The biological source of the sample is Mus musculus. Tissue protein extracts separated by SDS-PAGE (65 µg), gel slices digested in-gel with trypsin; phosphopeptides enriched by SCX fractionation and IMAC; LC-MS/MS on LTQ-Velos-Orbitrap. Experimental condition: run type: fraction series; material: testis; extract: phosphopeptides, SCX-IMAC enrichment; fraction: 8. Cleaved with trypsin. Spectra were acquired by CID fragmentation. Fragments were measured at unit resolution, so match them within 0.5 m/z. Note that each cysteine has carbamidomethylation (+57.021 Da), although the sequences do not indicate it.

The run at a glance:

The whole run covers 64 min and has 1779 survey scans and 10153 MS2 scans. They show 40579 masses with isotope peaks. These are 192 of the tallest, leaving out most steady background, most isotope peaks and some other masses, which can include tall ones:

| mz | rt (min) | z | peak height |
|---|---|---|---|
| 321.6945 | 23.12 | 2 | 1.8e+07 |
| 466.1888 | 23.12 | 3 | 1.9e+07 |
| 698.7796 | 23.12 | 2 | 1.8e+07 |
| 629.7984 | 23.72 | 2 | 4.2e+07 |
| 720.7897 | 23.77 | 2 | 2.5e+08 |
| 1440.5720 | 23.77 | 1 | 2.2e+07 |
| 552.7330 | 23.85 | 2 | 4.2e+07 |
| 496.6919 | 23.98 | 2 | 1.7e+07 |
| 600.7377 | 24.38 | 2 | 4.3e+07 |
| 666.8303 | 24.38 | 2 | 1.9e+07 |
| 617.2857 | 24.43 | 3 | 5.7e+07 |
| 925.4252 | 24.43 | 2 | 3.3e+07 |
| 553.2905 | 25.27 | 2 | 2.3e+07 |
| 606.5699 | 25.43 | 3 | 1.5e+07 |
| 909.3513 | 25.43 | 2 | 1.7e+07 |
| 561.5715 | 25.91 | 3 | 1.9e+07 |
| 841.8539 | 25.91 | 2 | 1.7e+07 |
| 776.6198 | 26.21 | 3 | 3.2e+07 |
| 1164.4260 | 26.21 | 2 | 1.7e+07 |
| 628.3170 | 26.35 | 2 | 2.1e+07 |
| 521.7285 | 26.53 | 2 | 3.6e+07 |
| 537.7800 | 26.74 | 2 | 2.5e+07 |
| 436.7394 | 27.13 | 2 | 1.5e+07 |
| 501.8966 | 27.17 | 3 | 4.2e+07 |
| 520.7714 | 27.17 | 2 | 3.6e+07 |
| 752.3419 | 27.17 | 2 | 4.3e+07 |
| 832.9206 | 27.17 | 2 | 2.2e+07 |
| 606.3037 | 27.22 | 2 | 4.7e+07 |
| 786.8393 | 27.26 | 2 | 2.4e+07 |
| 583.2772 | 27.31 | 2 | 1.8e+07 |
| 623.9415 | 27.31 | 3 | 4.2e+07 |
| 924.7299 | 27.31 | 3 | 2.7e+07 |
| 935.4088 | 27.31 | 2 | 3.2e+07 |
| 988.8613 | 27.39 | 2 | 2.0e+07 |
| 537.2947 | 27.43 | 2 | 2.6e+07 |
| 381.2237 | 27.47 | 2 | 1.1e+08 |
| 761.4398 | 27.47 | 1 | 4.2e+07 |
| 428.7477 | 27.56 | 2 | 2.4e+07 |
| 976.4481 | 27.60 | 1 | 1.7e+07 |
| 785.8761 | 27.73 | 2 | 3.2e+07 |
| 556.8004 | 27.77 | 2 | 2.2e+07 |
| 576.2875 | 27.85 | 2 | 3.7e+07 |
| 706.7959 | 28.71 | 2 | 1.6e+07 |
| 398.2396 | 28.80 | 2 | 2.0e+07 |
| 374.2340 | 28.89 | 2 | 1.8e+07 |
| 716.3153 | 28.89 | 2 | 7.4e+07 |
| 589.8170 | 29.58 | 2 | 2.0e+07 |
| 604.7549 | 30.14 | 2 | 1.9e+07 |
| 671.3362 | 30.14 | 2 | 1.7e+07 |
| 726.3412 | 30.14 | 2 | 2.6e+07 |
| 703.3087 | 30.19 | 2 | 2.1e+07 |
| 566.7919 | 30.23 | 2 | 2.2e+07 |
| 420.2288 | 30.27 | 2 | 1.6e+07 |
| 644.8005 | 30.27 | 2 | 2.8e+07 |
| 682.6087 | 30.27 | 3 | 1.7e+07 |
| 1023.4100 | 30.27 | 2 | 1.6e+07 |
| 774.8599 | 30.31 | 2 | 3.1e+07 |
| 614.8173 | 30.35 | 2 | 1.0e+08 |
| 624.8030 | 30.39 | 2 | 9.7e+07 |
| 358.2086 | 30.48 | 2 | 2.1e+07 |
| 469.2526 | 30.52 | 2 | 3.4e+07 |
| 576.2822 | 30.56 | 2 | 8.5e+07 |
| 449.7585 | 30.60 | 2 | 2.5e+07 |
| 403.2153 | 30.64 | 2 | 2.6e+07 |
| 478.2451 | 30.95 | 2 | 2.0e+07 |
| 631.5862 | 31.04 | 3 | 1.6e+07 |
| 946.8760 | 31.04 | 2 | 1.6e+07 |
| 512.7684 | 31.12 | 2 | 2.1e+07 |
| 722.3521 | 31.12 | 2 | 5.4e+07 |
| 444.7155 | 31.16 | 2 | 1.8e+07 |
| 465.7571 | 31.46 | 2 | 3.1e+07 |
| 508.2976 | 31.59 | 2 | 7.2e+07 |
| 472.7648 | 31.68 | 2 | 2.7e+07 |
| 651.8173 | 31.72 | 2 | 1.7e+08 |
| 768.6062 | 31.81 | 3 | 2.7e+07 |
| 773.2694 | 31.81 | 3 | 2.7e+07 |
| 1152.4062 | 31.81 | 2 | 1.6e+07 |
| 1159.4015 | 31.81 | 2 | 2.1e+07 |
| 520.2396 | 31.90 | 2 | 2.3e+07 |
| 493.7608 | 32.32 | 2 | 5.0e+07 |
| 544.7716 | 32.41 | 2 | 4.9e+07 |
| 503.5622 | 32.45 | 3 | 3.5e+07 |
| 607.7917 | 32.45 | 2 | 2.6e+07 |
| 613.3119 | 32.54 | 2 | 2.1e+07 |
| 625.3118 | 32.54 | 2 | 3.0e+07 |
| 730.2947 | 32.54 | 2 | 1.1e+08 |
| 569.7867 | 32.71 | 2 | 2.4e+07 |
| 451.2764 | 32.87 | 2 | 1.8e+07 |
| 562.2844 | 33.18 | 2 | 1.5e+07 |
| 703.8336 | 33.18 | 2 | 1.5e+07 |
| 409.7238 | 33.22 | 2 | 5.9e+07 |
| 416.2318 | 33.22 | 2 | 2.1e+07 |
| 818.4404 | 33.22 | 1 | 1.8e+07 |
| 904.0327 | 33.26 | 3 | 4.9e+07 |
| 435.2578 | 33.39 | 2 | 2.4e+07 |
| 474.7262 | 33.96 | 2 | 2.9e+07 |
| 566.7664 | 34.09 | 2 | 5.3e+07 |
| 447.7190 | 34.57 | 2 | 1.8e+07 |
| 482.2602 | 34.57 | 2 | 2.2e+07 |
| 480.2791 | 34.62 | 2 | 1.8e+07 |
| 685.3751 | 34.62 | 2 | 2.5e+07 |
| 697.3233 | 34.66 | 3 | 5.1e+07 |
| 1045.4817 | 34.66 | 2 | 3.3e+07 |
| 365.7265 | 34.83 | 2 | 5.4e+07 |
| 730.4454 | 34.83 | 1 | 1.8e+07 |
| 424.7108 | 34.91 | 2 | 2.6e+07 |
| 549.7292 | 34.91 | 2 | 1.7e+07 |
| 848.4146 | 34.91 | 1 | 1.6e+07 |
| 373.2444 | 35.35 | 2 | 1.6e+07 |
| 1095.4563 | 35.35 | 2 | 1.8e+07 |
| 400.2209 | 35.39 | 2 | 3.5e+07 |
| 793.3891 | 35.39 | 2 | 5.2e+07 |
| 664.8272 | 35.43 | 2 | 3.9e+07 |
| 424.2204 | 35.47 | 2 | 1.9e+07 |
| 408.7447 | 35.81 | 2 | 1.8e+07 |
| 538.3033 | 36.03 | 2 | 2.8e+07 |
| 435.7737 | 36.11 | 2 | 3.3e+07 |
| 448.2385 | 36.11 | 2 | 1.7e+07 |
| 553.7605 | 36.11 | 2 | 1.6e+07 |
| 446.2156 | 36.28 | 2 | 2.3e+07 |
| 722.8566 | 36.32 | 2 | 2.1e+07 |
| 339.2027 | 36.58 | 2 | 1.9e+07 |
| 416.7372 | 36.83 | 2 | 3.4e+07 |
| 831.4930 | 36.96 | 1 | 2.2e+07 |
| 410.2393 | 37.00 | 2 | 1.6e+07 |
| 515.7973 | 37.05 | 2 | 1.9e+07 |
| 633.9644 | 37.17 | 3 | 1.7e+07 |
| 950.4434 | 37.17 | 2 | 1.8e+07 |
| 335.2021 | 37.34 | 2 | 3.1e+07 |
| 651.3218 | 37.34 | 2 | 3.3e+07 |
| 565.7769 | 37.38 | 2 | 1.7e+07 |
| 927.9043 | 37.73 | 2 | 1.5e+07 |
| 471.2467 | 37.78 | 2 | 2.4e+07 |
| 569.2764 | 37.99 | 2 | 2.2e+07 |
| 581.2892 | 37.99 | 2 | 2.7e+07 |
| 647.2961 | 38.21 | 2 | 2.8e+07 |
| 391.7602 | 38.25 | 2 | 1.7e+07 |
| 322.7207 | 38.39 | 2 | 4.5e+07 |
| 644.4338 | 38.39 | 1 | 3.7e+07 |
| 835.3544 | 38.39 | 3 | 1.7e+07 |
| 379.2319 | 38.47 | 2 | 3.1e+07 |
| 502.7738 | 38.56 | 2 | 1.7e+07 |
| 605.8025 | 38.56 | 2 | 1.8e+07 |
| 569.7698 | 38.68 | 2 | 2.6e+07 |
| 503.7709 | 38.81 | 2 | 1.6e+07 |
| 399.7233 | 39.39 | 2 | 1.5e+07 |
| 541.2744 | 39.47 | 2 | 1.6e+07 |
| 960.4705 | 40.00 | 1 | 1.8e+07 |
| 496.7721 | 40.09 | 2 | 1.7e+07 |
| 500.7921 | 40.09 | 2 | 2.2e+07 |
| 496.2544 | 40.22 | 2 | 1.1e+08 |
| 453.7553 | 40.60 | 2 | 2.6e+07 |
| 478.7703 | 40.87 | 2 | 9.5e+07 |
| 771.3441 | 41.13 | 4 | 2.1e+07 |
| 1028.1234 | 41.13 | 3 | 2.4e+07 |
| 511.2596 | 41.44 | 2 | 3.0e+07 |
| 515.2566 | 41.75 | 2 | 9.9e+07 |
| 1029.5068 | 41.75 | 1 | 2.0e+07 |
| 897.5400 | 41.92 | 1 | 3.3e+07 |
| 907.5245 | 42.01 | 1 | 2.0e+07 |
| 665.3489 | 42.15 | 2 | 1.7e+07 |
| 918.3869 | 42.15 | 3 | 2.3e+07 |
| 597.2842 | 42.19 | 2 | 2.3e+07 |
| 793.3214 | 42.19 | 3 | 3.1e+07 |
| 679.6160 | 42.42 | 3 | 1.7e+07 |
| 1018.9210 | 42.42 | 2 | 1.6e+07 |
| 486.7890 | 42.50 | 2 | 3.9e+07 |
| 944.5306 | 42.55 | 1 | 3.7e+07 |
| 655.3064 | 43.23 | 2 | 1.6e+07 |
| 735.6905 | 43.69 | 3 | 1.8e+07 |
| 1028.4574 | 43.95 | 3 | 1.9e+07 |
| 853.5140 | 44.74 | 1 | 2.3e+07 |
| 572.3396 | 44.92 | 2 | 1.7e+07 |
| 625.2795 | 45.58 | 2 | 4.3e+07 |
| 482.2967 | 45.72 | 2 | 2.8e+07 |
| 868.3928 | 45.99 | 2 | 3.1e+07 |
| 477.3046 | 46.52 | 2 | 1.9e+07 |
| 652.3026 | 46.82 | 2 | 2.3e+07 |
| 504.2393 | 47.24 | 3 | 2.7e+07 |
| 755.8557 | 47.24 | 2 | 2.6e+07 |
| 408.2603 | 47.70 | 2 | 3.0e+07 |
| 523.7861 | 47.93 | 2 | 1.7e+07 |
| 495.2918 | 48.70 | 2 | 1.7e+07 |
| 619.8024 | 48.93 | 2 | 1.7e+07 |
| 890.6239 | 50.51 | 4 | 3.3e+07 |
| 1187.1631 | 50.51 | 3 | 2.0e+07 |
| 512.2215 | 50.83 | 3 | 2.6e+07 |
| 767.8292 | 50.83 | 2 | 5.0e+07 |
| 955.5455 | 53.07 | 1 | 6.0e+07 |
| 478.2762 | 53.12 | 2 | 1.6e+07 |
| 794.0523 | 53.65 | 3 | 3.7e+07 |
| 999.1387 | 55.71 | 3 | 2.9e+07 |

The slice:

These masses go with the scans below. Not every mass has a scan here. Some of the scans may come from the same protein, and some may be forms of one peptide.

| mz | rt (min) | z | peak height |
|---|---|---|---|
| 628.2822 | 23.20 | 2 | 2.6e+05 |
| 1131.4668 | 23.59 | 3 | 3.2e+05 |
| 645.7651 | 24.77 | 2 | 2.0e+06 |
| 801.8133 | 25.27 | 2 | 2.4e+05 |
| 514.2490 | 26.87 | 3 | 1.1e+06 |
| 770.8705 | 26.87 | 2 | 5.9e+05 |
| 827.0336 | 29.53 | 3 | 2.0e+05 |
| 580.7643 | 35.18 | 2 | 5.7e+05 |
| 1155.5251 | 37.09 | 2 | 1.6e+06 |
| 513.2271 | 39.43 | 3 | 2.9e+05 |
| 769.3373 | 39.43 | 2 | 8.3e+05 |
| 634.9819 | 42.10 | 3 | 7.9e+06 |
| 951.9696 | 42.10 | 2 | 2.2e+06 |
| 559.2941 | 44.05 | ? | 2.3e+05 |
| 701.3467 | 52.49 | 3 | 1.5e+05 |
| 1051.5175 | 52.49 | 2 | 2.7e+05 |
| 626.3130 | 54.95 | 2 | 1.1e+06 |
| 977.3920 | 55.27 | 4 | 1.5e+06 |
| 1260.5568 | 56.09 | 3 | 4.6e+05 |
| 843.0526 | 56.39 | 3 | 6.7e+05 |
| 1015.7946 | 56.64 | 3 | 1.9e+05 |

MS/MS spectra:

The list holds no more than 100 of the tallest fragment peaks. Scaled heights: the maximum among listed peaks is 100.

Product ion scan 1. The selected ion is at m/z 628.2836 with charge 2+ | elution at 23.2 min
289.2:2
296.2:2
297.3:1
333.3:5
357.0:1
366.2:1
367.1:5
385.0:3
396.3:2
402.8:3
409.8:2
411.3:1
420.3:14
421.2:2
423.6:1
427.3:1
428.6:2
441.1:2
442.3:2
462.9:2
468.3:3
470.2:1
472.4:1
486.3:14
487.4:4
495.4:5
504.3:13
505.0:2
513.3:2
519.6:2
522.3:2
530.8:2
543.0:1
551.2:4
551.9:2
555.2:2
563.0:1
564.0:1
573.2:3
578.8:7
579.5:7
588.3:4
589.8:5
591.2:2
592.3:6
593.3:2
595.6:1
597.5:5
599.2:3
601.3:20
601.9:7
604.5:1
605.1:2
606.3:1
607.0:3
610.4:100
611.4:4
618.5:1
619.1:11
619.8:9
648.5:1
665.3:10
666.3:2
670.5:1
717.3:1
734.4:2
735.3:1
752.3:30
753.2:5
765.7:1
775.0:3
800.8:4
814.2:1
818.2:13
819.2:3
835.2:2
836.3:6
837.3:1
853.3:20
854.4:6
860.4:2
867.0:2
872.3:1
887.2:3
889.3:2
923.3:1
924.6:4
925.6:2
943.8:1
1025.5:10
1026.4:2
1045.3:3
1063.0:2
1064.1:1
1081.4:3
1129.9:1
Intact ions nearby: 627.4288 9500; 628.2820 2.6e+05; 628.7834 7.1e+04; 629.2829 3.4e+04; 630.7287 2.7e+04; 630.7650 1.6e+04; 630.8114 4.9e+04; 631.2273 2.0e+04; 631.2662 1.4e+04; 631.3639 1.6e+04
Leading candidate: ETTATSNMSGTR
ID confidence: 99%
Source protein: Testis-expressed protein 101 (Tex101, Q9JMI7)
Interpreted peaks: 420.3 y(4) | 551.2 y(5) | 665.3 y(6) | 752.3 y(7) | 853.3 y(8) | 924.6 y(9) | 1025.5 y(10) | 504.3 b(5) | 1081.4 b(11) | 385.0 b(4)-18 | 486.3 b(5)-18 | 573.2 b(6)-18 | 818.2 b(8)-18 | 619.1 precursor-18^2 | 421.2 y(4) M+1 | 487.4 b(5)-18 M+1 | 666.3 y(6) M+1 | 753.2 y(7) M+1 | 854.4 y(8) M+1 | 925.6 y(9) M+1 | 1026.4 y(10) M+1

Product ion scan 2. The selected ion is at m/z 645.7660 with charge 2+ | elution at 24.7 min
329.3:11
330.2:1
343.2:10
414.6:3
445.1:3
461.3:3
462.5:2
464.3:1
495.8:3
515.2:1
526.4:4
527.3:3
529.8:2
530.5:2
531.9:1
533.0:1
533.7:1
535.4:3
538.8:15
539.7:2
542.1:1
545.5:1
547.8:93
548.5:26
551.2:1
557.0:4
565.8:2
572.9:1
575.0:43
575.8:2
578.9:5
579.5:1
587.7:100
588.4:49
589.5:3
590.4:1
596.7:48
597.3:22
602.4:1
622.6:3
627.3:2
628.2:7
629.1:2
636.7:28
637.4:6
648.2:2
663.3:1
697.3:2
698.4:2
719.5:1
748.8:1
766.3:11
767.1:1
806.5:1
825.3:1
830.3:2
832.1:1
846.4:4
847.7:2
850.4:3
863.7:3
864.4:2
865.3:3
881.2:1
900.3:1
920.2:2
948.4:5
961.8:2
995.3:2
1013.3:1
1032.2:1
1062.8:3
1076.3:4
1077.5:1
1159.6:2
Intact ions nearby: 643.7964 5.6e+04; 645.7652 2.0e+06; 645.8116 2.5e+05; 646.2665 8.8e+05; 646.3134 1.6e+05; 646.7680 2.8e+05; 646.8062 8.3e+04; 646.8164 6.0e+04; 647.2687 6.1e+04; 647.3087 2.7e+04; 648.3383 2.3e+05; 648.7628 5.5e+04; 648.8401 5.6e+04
Leading candidate: RADALTS[+79.9663]S[+79.9663]PGR
ID confidence: 95%
Source protein: DNA replication licensing factor MCM2 (Mcm2, P97310)
Interpreted peaks: 329.3 y(3) | 948.4 y(8) | 343.2 b(3) | 628.2 b(6) | 850.4 y(8)-98 | 697.3 b(7)-98 | 864.4 b(8)-98 | 596.7 precursor-98^2 | 636.7 precursor-18^2 | 629.1 b(6) M+1

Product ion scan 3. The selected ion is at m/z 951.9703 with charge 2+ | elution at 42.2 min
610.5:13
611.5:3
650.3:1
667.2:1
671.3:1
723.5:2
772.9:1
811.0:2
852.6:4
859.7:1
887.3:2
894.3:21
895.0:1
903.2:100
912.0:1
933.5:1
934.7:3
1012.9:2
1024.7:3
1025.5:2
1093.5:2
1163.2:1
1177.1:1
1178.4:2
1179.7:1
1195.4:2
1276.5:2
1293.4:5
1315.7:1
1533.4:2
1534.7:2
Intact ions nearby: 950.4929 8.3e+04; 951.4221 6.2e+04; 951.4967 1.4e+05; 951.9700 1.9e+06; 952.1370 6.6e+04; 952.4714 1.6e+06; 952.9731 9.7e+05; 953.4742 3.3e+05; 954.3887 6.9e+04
Leading candidate: AINGPTSAS[+79.9663]GDEIPKLPR
ID confidence: 60%
Competing matches: AINGPTS[+79.9663]ASGDEIPKLPR, probability 20%; AINGPT[+79.9663]SASGDEIPKLPR, probability 10%
Source protein: RNA-binding protein FXR1 (Fxr1, Q61584)
Interpreted peaks for the first candidate: 610.5 y(5) | 723.5 y(6) | 852.6 y(7) | 1024.7 y(9) | 1093.5 y(10)-98 | 903.2 precursor-98^2 | 611.5 y(5) M+1

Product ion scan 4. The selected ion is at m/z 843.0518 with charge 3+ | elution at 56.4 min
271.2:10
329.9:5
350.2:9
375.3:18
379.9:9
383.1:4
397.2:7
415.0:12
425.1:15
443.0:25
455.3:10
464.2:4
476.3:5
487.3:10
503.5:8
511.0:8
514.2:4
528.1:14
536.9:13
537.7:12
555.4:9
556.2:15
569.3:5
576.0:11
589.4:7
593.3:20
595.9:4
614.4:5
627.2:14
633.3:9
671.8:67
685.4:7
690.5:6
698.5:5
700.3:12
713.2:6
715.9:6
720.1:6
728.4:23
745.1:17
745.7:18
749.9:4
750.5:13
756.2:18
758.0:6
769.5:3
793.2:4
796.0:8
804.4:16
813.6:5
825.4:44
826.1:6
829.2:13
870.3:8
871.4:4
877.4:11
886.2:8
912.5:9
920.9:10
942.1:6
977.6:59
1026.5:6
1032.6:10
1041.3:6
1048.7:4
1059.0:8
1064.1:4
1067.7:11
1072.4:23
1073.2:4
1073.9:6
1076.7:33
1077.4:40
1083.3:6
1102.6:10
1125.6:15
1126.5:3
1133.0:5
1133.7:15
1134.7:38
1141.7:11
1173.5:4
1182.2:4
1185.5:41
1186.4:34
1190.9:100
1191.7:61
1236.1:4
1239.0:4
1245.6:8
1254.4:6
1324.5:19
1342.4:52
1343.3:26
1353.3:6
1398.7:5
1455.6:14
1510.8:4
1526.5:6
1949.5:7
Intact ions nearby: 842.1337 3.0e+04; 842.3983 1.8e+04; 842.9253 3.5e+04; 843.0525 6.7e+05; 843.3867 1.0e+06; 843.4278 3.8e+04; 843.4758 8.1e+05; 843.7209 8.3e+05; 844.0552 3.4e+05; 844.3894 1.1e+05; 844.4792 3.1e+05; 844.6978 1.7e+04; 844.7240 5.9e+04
Leading candidate: HNLFEDNMALPSESVS[+79.9663]SLTDLK
ID confidence: 75%
Competing matches: HNLFEDNMALPSESVSS[+79.9663]LTDLK, probability 20%
Source protein: Protein Niban 1 (Niban1, Q3UW53)
Interpreted peaks for the first candidate: 375.3 y(3) | 476.3 y(4) | 589.4 y(5) | 1245.6 y(11) | 1342.4 y(12) | 671.8 y(12)^2 | 1455.6 y(13) | 728.4 y(13)^2 | 1526.5 y(14) | 829.2 y(15)^2 | 886.2 y(16)^2 | 756.2 b(6) | 870.3 b(7) | 1072.4 b(9) | 536.9 b(9)^2 | 1185.5 b(10) | 593.3 b(10)^2 | 685.4 b(12)^2 | 749.9 b(13)^2 | 1026.5 b(18)^2 | 1077.4 b(19)^2 | 1134.7 b(20)^2 | 1190.9 b(21)^2 | 1324.5 y(12)-18 | 920.9 b(17)-98^2 | 977.6 b(18)-98^2 | 1125.6 b(20)-18^2 | 877.4 b(16)-98^2 or y(16)-18^2 | 871.4 b(7) M+1 | 1073.2 b(9) M+1 | 1186.4 b(10) M+1 | 1343.3 y(12) M+1

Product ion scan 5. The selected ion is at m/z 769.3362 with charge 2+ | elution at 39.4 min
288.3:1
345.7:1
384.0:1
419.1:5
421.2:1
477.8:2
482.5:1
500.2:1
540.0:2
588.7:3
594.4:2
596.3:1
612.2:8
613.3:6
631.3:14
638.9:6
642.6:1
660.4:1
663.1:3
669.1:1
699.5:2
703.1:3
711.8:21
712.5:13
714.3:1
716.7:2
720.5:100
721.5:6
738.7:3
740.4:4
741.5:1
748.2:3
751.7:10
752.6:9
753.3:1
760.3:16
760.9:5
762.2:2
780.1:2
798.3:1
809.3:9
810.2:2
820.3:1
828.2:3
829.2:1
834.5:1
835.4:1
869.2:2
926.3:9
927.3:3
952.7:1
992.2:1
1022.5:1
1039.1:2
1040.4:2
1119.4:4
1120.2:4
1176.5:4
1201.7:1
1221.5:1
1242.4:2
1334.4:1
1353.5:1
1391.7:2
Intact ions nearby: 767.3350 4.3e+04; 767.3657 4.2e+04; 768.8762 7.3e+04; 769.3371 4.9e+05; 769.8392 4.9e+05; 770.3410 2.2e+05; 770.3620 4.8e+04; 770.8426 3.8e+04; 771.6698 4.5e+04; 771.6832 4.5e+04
Leading candidate: DFVHLGAS[+79.9663]PDTNGK
ID confidence: 99%
Source protein: Interferon regulatory factor 3 (Irf3, P70671)
Interpreted peaks: 419.1 y(4) | 631.3 y(6) | 926.3 y(9) | 1176.5 y(11) | 588.7 y(11)^2 | 711.8 y(13)^2 | 612.2 b(5) | 740.4 b(7) | 1119.4 b(10) | 828.2 y(9)-98 | 663.1 y(13)-98^2 | 809.3 b(8)-98 | 720.5 precursor-98^2 | 760.3 precursor-18^2 | 741.5 b(7) M+1 | 810.2 b(8)-98 M+1 | 829.2 y(9)-98 M+1 | 927.3 y(9) M+1 | 1120.2 b(10) M+1

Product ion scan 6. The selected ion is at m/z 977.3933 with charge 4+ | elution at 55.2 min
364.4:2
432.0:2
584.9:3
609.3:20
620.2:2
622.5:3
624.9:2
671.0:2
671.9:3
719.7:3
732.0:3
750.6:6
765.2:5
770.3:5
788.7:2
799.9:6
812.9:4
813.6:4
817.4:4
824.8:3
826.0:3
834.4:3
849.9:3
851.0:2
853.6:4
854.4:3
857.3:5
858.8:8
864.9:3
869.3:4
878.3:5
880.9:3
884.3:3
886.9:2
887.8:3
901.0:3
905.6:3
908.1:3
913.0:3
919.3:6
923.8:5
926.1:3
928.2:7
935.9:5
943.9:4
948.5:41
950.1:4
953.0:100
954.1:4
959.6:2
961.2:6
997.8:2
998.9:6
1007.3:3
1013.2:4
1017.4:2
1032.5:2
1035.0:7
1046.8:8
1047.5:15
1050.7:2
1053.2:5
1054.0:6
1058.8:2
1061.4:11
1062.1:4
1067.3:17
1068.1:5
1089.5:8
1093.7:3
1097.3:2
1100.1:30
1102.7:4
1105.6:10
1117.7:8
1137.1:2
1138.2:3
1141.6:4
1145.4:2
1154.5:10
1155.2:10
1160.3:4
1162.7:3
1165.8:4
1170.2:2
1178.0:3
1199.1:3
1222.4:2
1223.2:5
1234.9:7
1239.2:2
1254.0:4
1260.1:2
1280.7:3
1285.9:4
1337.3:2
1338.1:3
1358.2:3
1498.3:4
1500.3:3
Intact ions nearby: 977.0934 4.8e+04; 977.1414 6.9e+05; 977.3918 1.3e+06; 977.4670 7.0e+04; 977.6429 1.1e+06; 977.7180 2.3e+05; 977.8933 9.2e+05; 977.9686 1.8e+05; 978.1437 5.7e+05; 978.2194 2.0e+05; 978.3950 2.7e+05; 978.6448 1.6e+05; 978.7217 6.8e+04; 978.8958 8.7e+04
Leading candidate: SKDYDPYS[+79.9663]DGETCSQGS[+79.9663]EDNFDKELQQYIQAK via the M+1 peak
ID confidence: 85%
Source protein: Zinc finger CCCH domain-containing protein 8 (Zc3h8, Q9JJ48)
Interpreted peaks: 622.5 y(5) | 878.3 y(7) | 1154.5 y(19)^2 | 1100.1 y(27)^3 | 609.3 b(5) | 869.3 b(7) | 620.2 b(11)-98^2 | 1223.2 b(21)-98^2 | 1280.7 b(22)-98^2 | 1067.3 y(27)-98^3 or y(26)^3 | 1105.6 y(19)-98^2 or y(28)-98^3 | 953.0 precursor-98^4

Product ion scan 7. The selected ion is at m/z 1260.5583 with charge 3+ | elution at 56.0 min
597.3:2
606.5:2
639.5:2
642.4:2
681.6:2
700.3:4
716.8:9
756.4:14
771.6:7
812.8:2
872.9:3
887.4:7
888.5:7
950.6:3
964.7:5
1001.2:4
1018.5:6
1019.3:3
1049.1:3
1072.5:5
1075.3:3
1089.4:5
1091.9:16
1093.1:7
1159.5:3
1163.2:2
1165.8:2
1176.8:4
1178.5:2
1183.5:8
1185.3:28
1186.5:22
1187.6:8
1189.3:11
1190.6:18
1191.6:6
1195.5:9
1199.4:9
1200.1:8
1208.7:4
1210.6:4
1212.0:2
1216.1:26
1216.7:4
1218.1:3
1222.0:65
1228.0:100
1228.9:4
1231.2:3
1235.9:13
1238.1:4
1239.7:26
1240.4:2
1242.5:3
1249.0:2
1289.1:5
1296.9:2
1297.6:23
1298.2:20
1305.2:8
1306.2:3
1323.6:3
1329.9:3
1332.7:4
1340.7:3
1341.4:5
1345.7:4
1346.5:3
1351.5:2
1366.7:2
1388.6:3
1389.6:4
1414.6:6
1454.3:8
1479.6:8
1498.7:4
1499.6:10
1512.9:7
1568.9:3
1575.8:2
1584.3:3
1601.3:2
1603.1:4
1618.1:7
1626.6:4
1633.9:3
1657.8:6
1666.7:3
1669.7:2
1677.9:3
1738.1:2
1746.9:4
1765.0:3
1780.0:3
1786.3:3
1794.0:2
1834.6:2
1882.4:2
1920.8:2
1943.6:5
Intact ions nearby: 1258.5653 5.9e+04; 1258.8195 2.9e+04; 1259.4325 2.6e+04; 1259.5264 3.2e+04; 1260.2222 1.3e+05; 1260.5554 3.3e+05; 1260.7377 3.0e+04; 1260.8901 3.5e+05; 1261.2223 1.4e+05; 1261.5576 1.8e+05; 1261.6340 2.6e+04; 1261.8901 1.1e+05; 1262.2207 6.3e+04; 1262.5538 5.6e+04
Leading candidate: HNLFEDNMALPSES[+79.9663]VSS[+79.9663]LTDLKTAMGSNQASPAR via the M+1 peak
ID confidence: 30%
Competing matches: HNLFEDNMALPSES[+79.9663]VS[+79.9663]SLTDLKTAMGSNQASPAR via the M+1 peak, probability 20%; HNLFEDNMALPSESVS[+79.9663]S[+79.9663]LTDLKTAMGSNQASPAR via the M+1 peak, probability 15%; HNLFEDNMALPSES[+79.9663]VSSLT[+79.9663]DLKTAMGSNQASPAR via the M+1 peak, probability 10%
Source protein: Protein Niban 1 (Niban1, Q3UW53), if the peptide is right
Interpreted peaks for the first candidate: 887.4 y(9) | 1018.5 y(10) | 1089.4 y(11) | 1190.6 y(12) | 716.8 y(14)^2 | 1297.6 y(24)^2 | 1389.6 y(26)^2 | 756.4 b(6) | 1185.3 b(10) | 1498.7 b(13) | 1231.2 b(21)^2 | 1575.8 b(28)^2 | 1091.9 y(21)-98^2 | 1200.1 y(23)-98^2 | 1305.2 y(25)-98^2 | 1340.7 y(26)-98^2 | 1920.8 b(17)-98 | 1222.0 b(21)-18^2 | 1296.9 b(23)-98^2 | 1626.6 b(30)-98^2 | 1669.7 b(31)-98^2 | 1228.0 precursor-98^3 | 1019.3 y(10) M+1 | 1191.6 y(12) M+1

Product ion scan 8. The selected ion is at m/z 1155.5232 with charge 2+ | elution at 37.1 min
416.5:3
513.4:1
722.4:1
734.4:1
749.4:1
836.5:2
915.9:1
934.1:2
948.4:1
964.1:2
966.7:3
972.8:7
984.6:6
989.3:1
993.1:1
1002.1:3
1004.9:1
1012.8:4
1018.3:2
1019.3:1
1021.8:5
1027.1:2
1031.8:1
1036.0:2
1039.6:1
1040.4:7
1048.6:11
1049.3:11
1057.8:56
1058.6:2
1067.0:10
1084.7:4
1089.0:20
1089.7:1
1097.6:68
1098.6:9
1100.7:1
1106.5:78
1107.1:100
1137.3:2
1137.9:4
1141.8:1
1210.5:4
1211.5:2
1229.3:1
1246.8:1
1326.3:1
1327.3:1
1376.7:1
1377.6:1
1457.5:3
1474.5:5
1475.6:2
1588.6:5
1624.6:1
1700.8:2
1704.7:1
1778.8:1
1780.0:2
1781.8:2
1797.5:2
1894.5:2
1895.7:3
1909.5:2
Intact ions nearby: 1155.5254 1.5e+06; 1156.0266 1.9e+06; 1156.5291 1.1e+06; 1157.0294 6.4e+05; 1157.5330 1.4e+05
Leading candidate: TS[+79.9663]PLKDNPS[+79.9663]PEPQLDDIKR
ID confidence: 80%
Competing matches: T[+79.9663]SPLKDNPS[+79.9663]PEPQLDDIKR, probability 15%
Source protein: ELL-associated factor 1 (Eaf1, Q9D4C5)
Interpreted peaks for the first candidate: 984.6 y(8) | 1210.5 y(10) | 1474.5 y(12) | 1588.6 y(13) | 1021.8 y(17)^2 | 1894.5 b(16) | 1457.5 y(12)-17 | 1002.1 b(9)-98 | 1106.5 precursor-98^2 | 1211.5 y(10) M+1 | 1475.6 y(12) M+1

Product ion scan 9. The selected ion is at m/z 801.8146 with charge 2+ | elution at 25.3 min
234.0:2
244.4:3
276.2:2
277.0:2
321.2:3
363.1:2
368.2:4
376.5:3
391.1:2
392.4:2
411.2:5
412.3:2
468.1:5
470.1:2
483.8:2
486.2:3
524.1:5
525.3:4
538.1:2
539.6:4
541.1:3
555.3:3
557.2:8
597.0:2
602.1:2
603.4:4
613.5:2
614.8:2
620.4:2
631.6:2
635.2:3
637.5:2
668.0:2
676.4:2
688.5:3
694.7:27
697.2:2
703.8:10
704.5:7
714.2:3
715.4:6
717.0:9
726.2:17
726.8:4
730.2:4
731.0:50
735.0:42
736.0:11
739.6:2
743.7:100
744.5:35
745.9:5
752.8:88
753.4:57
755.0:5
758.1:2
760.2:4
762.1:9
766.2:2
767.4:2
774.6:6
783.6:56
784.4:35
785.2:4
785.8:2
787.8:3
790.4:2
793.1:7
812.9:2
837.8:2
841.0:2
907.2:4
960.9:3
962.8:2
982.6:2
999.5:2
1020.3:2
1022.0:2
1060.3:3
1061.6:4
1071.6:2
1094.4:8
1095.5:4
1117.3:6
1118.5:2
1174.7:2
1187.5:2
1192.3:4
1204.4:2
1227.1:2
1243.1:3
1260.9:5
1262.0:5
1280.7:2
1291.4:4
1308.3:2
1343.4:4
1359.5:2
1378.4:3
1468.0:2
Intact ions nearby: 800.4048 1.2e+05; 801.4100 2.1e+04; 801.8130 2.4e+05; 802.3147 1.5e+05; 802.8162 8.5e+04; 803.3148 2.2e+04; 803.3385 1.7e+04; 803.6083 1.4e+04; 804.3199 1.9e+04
Leading candidate: HSSSSGPGNT[+79.9663]SIS[+79.9663]PK
ID confidence: 55%
Competing matches: HSSSSGPGNTS[+79.9663]IS[+79.9663]PK, probability 40%
Source protein: E3 ubiquitin-protein ligase CHFR (Chfr, Q810L3)
Interpreted peaks for the first candidate: 244.4 y(2) | 411.2 y(3) | 1060.3 y(9) | 1291.4 y(12) | 1378.4 y(13) | 486.2 b(5) | 1359.5 b(13) | 1280.7 y(13)-98 | 468.1 b(5)-18 | 1094.4 b(12)-98 | 752.8 precursor-98^2 | 412.3 y(3) M+1 | 1095.5 b(12)-98 M+1

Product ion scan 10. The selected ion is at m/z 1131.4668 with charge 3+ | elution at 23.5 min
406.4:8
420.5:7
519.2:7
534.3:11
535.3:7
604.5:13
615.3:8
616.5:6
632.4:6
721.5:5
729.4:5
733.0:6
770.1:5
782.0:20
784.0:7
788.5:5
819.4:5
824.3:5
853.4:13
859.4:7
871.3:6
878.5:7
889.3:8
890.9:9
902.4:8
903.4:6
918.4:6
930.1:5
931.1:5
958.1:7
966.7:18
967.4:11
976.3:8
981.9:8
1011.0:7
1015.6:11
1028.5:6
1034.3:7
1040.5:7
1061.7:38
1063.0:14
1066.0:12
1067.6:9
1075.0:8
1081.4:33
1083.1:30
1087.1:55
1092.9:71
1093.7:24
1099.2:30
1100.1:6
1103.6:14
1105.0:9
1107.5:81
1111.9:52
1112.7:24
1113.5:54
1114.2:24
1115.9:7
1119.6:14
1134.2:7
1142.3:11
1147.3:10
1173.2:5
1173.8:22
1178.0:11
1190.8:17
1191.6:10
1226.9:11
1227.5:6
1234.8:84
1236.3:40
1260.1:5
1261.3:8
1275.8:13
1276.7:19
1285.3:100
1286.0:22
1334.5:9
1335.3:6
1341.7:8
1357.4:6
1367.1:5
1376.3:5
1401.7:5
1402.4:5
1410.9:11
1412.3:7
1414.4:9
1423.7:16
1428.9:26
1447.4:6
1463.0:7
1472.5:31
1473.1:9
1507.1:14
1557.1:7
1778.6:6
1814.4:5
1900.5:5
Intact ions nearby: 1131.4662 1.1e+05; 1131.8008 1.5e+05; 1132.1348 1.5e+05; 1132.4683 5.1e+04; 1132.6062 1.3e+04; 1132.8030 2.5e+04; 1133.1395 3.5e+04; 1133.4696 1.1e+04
Leading candidate: SSSTSSSTVTSSAGS[+79.9663]EQQNQSSSGSESTDKGSSR
ID confidence: 40%
Competing matches: SSSTSSSTVTSSAGSEQQNQS[+79.9663]SSGSESTDKGSSR, probability 15%; SSSTSSSTVTSSAGSEQQNQSS[+79.9663]SGSESTDKGSSR, probability 10%; SSSTSSSTVTSSAGSEQQNQSSS[+79.9663]GSESTDKGSSR, probability 10%
Source protein: RING1 and YY1-binding protein (Rybp, Q8CCI5), if the peptide is right
Interpreted peaks for the first candidate: 406.4 y(4) | 534.3 y(5) | 871.3 y(17)^2 | 1111.9 y(21)^2 | 1147.3 y(22)^2 | 1190.8 y(23)^2 | 1234.8 y(24)^2 | 1285.3 y(25)^2 | 1334.5 y(26)^2 | 1428.9 y(28)^2 | 1472.5 y(29)^2 | 824.3 b(9) | 1227.5 b(14) | 632.4 y(6)-17 | 819.4 y(8)-18 | 1063.0 y(21)-98^2 | 1236.3 y(25)-98^2 | 519.2 b(6)-18 | 1081.4 b(12)-18 | 1092.9 b(23)-98^2 | 1142.3 b(23)^2 or y(23)-98^2 | 1099.2 precursor-98^3

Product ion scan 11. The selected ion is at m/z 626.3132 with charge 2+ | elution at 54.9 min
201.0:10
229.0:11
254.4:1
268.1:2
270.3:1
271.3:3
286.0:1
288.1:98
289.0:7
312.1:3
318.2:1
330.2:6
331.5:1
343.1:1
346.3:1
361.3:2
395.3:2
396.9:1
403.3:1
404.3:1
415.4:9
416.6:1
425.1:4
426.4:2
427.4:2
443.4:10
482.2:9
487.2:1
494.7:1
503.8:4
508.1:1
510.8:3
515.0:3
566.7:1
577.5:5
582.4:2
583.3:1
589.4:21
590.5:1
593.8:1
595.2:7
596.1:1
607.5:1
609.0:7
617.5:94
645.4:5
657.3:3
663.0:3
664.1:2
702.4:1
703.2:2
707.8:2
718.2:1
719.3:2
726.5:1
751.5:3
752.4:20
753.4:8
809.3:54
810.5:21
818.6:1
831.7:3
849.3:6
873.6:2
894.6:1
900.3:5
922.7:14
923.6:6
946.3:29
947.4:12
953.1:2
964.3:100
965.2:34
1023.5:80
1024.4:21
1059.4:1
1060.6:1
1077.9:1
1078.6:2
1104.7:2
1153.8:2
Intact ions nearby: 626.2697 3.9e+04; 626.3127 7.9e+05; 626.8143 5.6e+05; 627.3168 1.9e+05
Leading candidate: PMTLGYWDIR
ID confidence: 99%
Source protein: Glutathione S-transferase Mu 2 (Gstm2, P15626) (or a close relative)
Interpreted peaks: 288.1 y(2) | 589.4 y(4) | 752.4 y(5) | 809.3 y(6) | 922.7 y(7) | 1023.5 y(8) | 229.0 b(2) | 330.2 b(3) | 443.4 b(4) | 849.3 b(7) | 964.3 b(8) | 312.1 b(3)-18 | 425.1 b(4)-18 | 482.2 b(5)-18 | 645.4 b(6)-18 | 946.3 b(8)-18 | 201.0 a(2) | 415.4 a(4) | 617.5 precursor-18^2 | 590.5 y(4) M+1 | 753.4 y(5) M+1 | 810.5 y(6) M+1 | 923.6 y(7) M+1 | 947.4 b(8)-18 M+1 | 965.2 b(8) M+1 | 1024.4 y(8) M+1

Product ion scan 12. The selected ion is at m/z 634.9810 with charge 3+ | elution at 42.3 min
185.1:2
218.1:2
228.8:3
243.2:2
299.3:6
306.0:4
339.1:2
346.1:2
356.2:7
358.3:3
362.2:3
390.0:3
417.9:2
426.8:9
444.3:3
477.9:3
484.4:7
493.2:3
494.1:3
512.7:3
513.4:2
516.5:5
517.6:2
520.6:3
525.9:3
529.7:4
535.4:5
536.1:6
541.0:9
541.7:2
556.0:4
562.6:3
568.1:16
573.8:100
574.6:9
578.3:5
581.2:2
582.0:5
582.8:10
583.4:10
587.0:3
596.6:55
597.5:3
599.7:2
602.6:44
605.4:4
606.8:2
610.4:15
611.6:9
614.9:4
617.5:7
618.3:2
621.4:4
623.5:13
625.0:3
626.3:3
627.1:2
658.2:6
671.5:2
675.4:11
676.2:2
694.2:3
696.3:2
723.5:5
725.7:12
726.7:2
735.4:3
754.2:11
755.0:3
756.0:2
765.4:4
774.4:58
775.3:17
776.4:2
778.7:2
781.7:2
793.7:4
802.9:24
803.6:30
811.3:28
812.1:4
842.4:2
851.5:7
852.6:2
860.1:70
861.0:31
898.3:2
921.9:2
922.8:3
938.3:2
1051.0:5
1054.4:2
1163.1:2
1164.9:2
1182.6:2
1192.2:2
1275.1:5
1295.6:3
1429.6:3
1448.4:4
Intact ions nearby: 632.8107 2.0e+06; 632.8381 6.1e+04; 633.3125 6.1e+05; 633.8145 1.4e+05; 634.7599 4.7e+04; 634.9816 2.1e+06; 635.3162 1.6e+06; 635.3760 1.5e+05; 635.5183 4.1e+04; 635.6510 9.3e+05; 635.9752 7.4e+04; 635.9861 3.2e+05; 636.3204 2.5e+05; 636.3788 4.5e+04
Leading candidate: AINGPTSAS[+79.9663]GDEIPKLPR
ID confidence: 50%
Competing matches: AINGPTS[+79.9663]ASGDEIPKLPR, probability 50%
Source protein: RNA-binding protein FXR1 (Fxr1, Q61584)
Interpreted peaks for the first candidate: 610.4 y(5) | 723.5 y(6) | 426.8 y(7)^2 | 596.6 y(10)^2 | 675.4 y(12)^2 | 774.4 y(14)^2 | 802.9 y(15)^2 | 860.1 y(16)^2 | 573.8 y(16)^3 | 185.1 b(2) | 299.3 b(3) | 356.2 b(4) | 582.8 y(11)-98^2 | 754.2 y(15)-98^2 | 811.3 y(16)-98^2 | 725.7 y(13)^2 or y(14)-98^2 | 602.6 precursor-98^3

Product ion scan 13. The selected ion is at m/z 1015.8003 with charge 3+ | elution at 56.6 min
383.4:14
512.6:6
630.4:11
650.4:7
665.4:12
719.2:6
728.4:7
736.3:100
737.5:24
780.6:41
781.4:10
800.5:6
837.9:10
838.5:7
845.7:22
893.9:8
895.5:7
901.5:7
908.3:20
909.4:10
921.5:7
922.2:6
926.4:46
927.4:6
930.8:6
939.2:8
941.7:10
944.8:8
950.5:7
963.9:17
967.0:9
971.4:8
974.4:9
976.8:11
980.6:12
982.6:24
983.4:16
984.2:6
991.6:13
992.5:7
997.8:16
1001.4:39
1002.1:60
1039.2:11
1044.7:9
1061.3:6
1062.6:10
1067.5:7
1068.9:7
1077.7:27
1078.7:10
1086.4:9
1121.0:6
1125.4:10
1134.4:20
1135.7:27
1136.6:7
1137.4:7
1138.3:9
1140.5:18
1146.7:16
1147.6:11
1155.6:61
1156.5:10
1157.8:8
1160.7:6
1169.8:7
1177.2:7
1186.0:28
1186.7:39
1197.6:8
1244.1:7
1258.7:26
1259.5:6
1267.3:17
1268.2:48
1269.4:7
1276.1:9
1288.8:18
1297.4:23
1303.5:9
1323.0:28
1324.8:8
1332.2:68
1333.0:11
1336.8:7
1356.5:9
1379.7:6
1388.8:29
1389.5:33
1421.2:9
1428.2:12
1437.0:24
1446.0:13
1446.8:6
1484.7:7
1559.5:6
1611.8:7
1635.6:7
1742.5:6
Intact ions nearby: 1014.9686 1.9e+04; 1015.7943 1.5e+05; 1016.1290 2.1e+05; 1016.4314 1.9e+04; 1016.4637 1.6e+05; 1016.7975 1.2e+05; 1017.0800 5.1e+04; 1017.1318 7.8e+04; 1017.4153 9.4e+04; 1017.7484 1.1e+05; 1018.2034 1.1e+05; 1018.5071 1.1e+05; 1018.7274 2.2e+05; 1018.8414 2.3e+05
Leading candidate: [+43.0058]-LLLEYTDTSYEDKKYTMGDAPDYDR
ID confidence: 80%
Source protein: Glutathione S-transferase Mu 2 (Gstm2, P15626), if the peptide is right
Interpreted peaks: 665.4 y(5) | 736.3 y(6) | 908.3 y(8) | 1039.2 y(9) | 1140.5 y(10) | 1303.5 y(11) | 780.6 y(13)^2 | 837.9 y(14)^2 | 984.2 y(16)^2 | 1135.7 y(19)^2 | 1186.0 y(20)^2 | 845.7 y(21)^3 | 1332.2 y(22)^2 | 1388.8 y(23)^2 | 926.4 y(23)^3 | 963.9 y(24)^3 | 383.4 b(3) | 1155.6 b(19)^2 | 1297.4 b(22)^2 | 1177.2 y(20)-18^2 | 1258.7 y(21)-18^2 | 1379.7 y(23)-18^2 | 974.4 b(8)-18 | 1146.7 b(19)-18^2 | 737.5 y(6) M+1 | 909.4 y(8) M+1

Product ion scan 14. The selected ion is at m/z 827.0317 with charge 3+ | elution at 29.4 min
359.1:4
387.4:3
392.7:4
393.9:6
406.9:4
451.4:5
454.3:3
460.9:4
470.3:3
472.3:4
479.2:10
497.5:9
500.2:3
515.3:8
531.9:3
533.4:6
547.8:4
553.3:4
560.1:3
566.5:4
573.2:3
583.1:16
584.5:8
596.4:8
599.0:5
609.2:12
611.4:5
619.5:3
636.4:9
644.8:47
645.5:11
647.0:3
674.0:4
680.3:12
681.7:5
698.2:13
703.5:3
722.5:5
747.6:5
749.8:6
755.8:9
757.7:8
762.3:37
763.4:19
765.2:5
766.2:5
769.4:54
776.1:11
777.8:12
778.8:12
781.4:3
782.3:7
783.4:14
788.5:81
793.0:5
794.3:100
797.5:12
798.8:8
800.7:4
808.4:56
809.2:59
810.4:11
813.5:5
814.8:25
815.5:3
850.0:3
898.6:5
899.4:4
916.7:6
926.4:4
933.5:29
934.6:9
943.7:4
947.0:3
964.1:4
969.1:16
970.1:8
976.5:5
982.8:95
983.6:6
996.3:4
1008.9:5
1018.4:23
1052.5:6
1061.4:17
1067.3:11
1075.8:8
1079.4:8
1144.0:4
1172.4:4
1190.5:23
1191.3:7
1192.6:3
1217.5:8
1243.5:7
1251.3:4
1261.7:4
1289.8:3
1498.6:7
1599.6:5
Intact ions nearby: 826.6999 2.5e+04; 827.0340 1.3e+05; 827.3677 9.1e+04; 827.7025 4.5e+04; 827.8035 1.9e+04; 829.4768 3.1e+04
Leading candidate: DGPSSAPAT[+79.9663]PTKAPYSPTTS[+79.9663]KEK via the M+1 peak
ID confidence: 35%
Competing matches: DGPSSAPAT[+79.9663]PTKAPYS[+79.9663]PTTSKEK via the M+1 peak, probability 30%; DGPSSAPAT[+79.9663]PTKAPYSPT[+79.9663]TSKEK via the M+1 peak, probability 10%; DGPSSAPAT[+79.9663]PTKAPYSPTT[+79.9663]SKEK via the M+1 peak, probability 10%
Source protein: Deubiquitinating protein VCPIP1 (Vcpip1, Q8CDG3)
Interpreted peaks for the first candidate: 479.2 y(8)^2 | 1217.5 y(10) | 609.2 y(10)^2 | 644.8 y(11)^2 | 808.4 y(14)^2 | 898.6 y(15)^2 | 982.8 y(17)^2 | 1018.4 y(18)^2 | 1061.4 y(19)^2 | 769.4 y(21)^3 | 788.5 y(22)^3 | 515.3 b(6) | 1190.5 b(12) | 1261.7 b(13) | 553.3 y(4)-18 | 969.1 y(18)-98^2 | 755.8 b(16)-98^2 or y(22)-98^3 | 794.3 precursor-98^3

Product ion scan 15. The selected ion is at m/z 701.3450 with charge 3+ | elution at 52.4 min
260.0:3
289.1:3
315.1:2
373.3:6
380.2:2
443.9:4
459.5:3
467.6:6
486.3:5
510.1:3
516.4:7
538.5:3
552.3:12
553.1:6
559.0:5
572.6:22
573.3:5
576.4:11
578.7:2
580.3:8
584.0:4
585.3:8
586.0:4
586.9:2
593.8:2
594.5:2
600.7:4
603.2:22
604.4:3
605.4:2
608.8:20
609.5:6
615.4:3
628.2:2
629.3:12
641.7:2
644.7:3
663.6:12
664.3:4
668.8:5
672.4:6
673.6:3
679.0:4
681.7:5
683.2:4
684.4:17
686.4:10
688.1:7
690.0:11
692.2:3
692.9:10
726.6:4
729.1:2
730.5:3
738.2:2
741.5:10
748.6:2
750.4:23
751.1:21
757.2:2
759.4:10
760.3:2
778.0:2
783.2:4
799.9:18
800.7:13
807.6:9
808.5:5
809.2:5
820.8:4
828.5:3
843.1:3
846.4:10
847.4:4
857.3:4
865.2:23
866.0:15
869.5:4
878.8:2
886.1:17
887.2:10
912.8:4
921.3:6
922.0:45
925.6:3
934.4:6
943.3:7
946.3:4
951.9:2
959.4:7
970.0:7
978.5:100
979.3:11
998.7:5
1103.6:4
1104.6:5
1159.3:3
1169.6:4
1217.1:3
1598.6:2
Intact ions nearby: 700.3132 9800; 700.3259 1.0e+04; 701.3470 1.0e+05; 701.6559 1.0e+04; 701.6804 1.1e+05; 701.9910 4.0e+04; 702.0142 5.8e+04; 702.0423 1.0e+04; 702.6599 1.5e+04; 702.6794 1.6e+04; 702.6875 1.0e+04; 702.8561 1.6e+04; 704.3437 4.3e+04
Leading candidate: AEQCNPGELCQETVLLIK
ID confidence: 99%
Source protein: Testis-expressed protein 101 (Tex101, Q9JMI7)
Interpreted peaks: 373.3 y(3) | 486.3 y(4) | 585.3 y(5) | 686.4 y(6) | 1103.6 y(9) | 552.3 y(9)^2 | 608.8 y(10)^2 | 807.6 y(14)^2 | 603.2 b(5) | 757.2 b(7) | 886.1 b(8) | 1159.3 b(10) | 580.3 b(10)^2 | 759.4 b(13)^2 | 865.2 b(15)^2 | 922.0 b(16)^2 | 978.5 b(17)^2 | 925.6 y(8)-18 | 692.9 y(12)-18^2 | 741.5 y(13)-18^2 | 683.2 b(6)-17 | 799.9 b(14)-18^2 | 750.4 y(13)^2 or b(13)-18^2 | 604.4 b(5) M+1 | 887.2 b(8) M+1

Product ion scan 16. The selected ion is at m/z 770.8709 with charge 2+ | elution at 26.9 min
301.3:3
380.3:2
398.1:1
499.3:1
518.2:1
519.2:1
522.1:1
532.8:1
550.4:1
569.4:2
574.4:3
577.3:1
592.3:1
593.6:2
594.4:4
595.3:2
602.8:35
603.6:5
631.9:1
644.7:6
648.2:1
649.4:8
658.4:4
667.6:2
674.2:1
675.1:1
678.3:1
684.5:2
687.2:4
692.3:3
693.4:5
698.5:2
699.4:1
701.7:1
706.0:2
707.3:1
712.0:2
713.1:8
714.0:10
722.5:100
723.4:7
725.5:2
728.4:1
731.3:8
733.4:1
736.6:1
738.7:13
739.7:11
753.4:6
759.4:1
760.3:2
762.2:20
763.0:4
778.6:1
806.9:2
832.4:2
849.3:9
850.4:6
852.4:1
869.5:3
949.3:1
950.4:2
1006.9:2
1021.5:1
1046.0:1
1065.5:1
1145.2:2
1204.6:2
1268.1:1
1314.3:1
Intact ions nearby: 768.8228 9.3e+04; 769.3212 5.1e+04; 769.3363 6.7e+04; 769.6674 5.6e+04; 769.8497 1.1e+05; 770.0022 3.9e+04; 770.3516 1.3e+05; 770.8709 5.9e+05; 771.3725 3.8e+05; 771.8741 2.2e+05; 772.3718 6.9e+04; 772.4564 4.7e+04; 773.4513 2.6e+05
Leading candidate: VGT[+79.9663]PTRPCPPPPGK
ID confidence: 90%
Source protein: Epidermal growth factor receptor substrate 15 (Eps15, P42567)
Interpreted peaks: 301.3 y(3) | 849.3 y(8) | 602.8 y(11)^2 | 692.3 b(6) | 574.4 y(6)-18 | 832.4 y(8)-17 | 594.4 b(6)-98

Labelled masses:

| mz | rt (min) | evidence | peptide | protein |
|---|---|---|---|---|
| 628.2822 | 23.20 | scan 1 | ETTATSNMSGTR | Tex101 |
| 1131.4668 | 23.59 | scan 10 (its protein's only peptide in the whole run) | SSSTSSSTVTSSAGS[+79.9663]EQQNQSSSGSESTDKGSSR (only a guess) | Rybp, if the peptide is right (rests on one peptide) |
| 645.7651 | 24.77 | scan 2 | RADALTS[+79.9663]S[+79.9663]PGR | Mcm2 |
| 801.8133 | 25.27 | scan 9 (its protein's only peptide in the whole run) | HSSSSGPGNT[+79.9663]SIS[+79.9663]PK (site uncertain) | Chfr (rests on one peptide) |
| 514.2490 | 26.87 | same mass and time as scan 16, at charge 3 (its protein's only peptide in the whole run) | VGT[+79.9663]PTRPCPPPPGK | Eps15 (rests on one peptide) |
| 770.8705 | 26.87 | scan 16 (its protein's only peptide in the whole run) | VGT[+79.9663]PTRPCPPPPGK | Eps15 (rests on one peptide) |
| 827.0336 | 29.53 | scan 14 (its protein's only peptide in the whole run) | DGPSSAPAT[+79.9663]PTKAPYSPTTS[+79.9663]KEK via the M+1 peak (site uncertain) | Vcpip1 (rests on one peptide) |
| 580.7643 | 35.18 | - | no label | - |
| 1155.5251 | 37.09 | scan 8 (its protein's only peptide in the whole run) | TS[+79.9663]PLKDNPS[+79.9663]PEPQLDDIKR (site uncertain) | Eaf1 (rests on one peptide) |
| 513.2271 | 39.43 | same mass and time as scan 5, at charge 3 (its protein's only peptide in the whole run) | DFVHLGAS[+79.9663]PDTNGK | Irf3 (rests on one peptide) |
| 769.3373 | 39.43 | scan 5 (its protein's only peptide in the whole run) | DFVHLGAS[+79.9663]PDTNGK | Irf3 (rests on one peptide) |
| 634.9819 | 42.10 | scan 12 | AINGPTSAS[+79.9663]GDEIPKLPR (site uncertain) | Fxr1 |
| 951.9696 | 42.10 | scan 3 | AINGPTSAS[+79.9663]GDEIPKLPR (site uncertain) | Fxr1 |
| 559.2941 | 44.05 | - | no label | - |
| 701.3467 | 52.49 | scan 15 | AEQCNPGELCQETVLLIK | Tex101 |
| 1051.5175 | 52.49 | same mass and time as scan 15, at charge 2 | AEQCNPGELCQETVLLIK | Tex101 |
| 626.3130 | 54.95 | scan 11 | PMTLGYWDIR | Gstm2 (or a close relative) |
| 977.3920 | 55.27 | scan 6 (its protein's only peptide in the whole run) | SKDYDPYS[+79.9663]DGETCSQGS[+79.9663]EDNFDKELQQYIQAK via the M+1 peak | Zc3h8 (rests on one peptide) |
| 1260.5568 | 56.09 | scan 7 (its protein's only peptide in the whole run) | HNLFEDNMALPSES[+79.9663]VSS[+79.9663]LTDLKTAMGSNQASPAR via the M+1 peak (only a guess) | Niban1, if the peptide is right (rests on one peptide) |
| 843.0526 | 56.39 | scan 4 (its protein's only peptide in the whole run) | HNLFEDNMALPSESVS[+79.9663]SLTDLK (site uncertain) | Niban1 (rests on one peptide) |
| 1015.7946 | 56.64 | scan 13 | [+43.0058]-LLLEYTDTSYEDKKYTMGDAPDYDR (uncertain) | Gstm2, if the peptide is right |

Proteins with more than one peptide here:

- Scans 1 and 15: 2 peptides of Testis-expressed protein 101 (Tex101, Q9JMI7). These scans cover residues 50-67 and 128-139 of its 250 residues.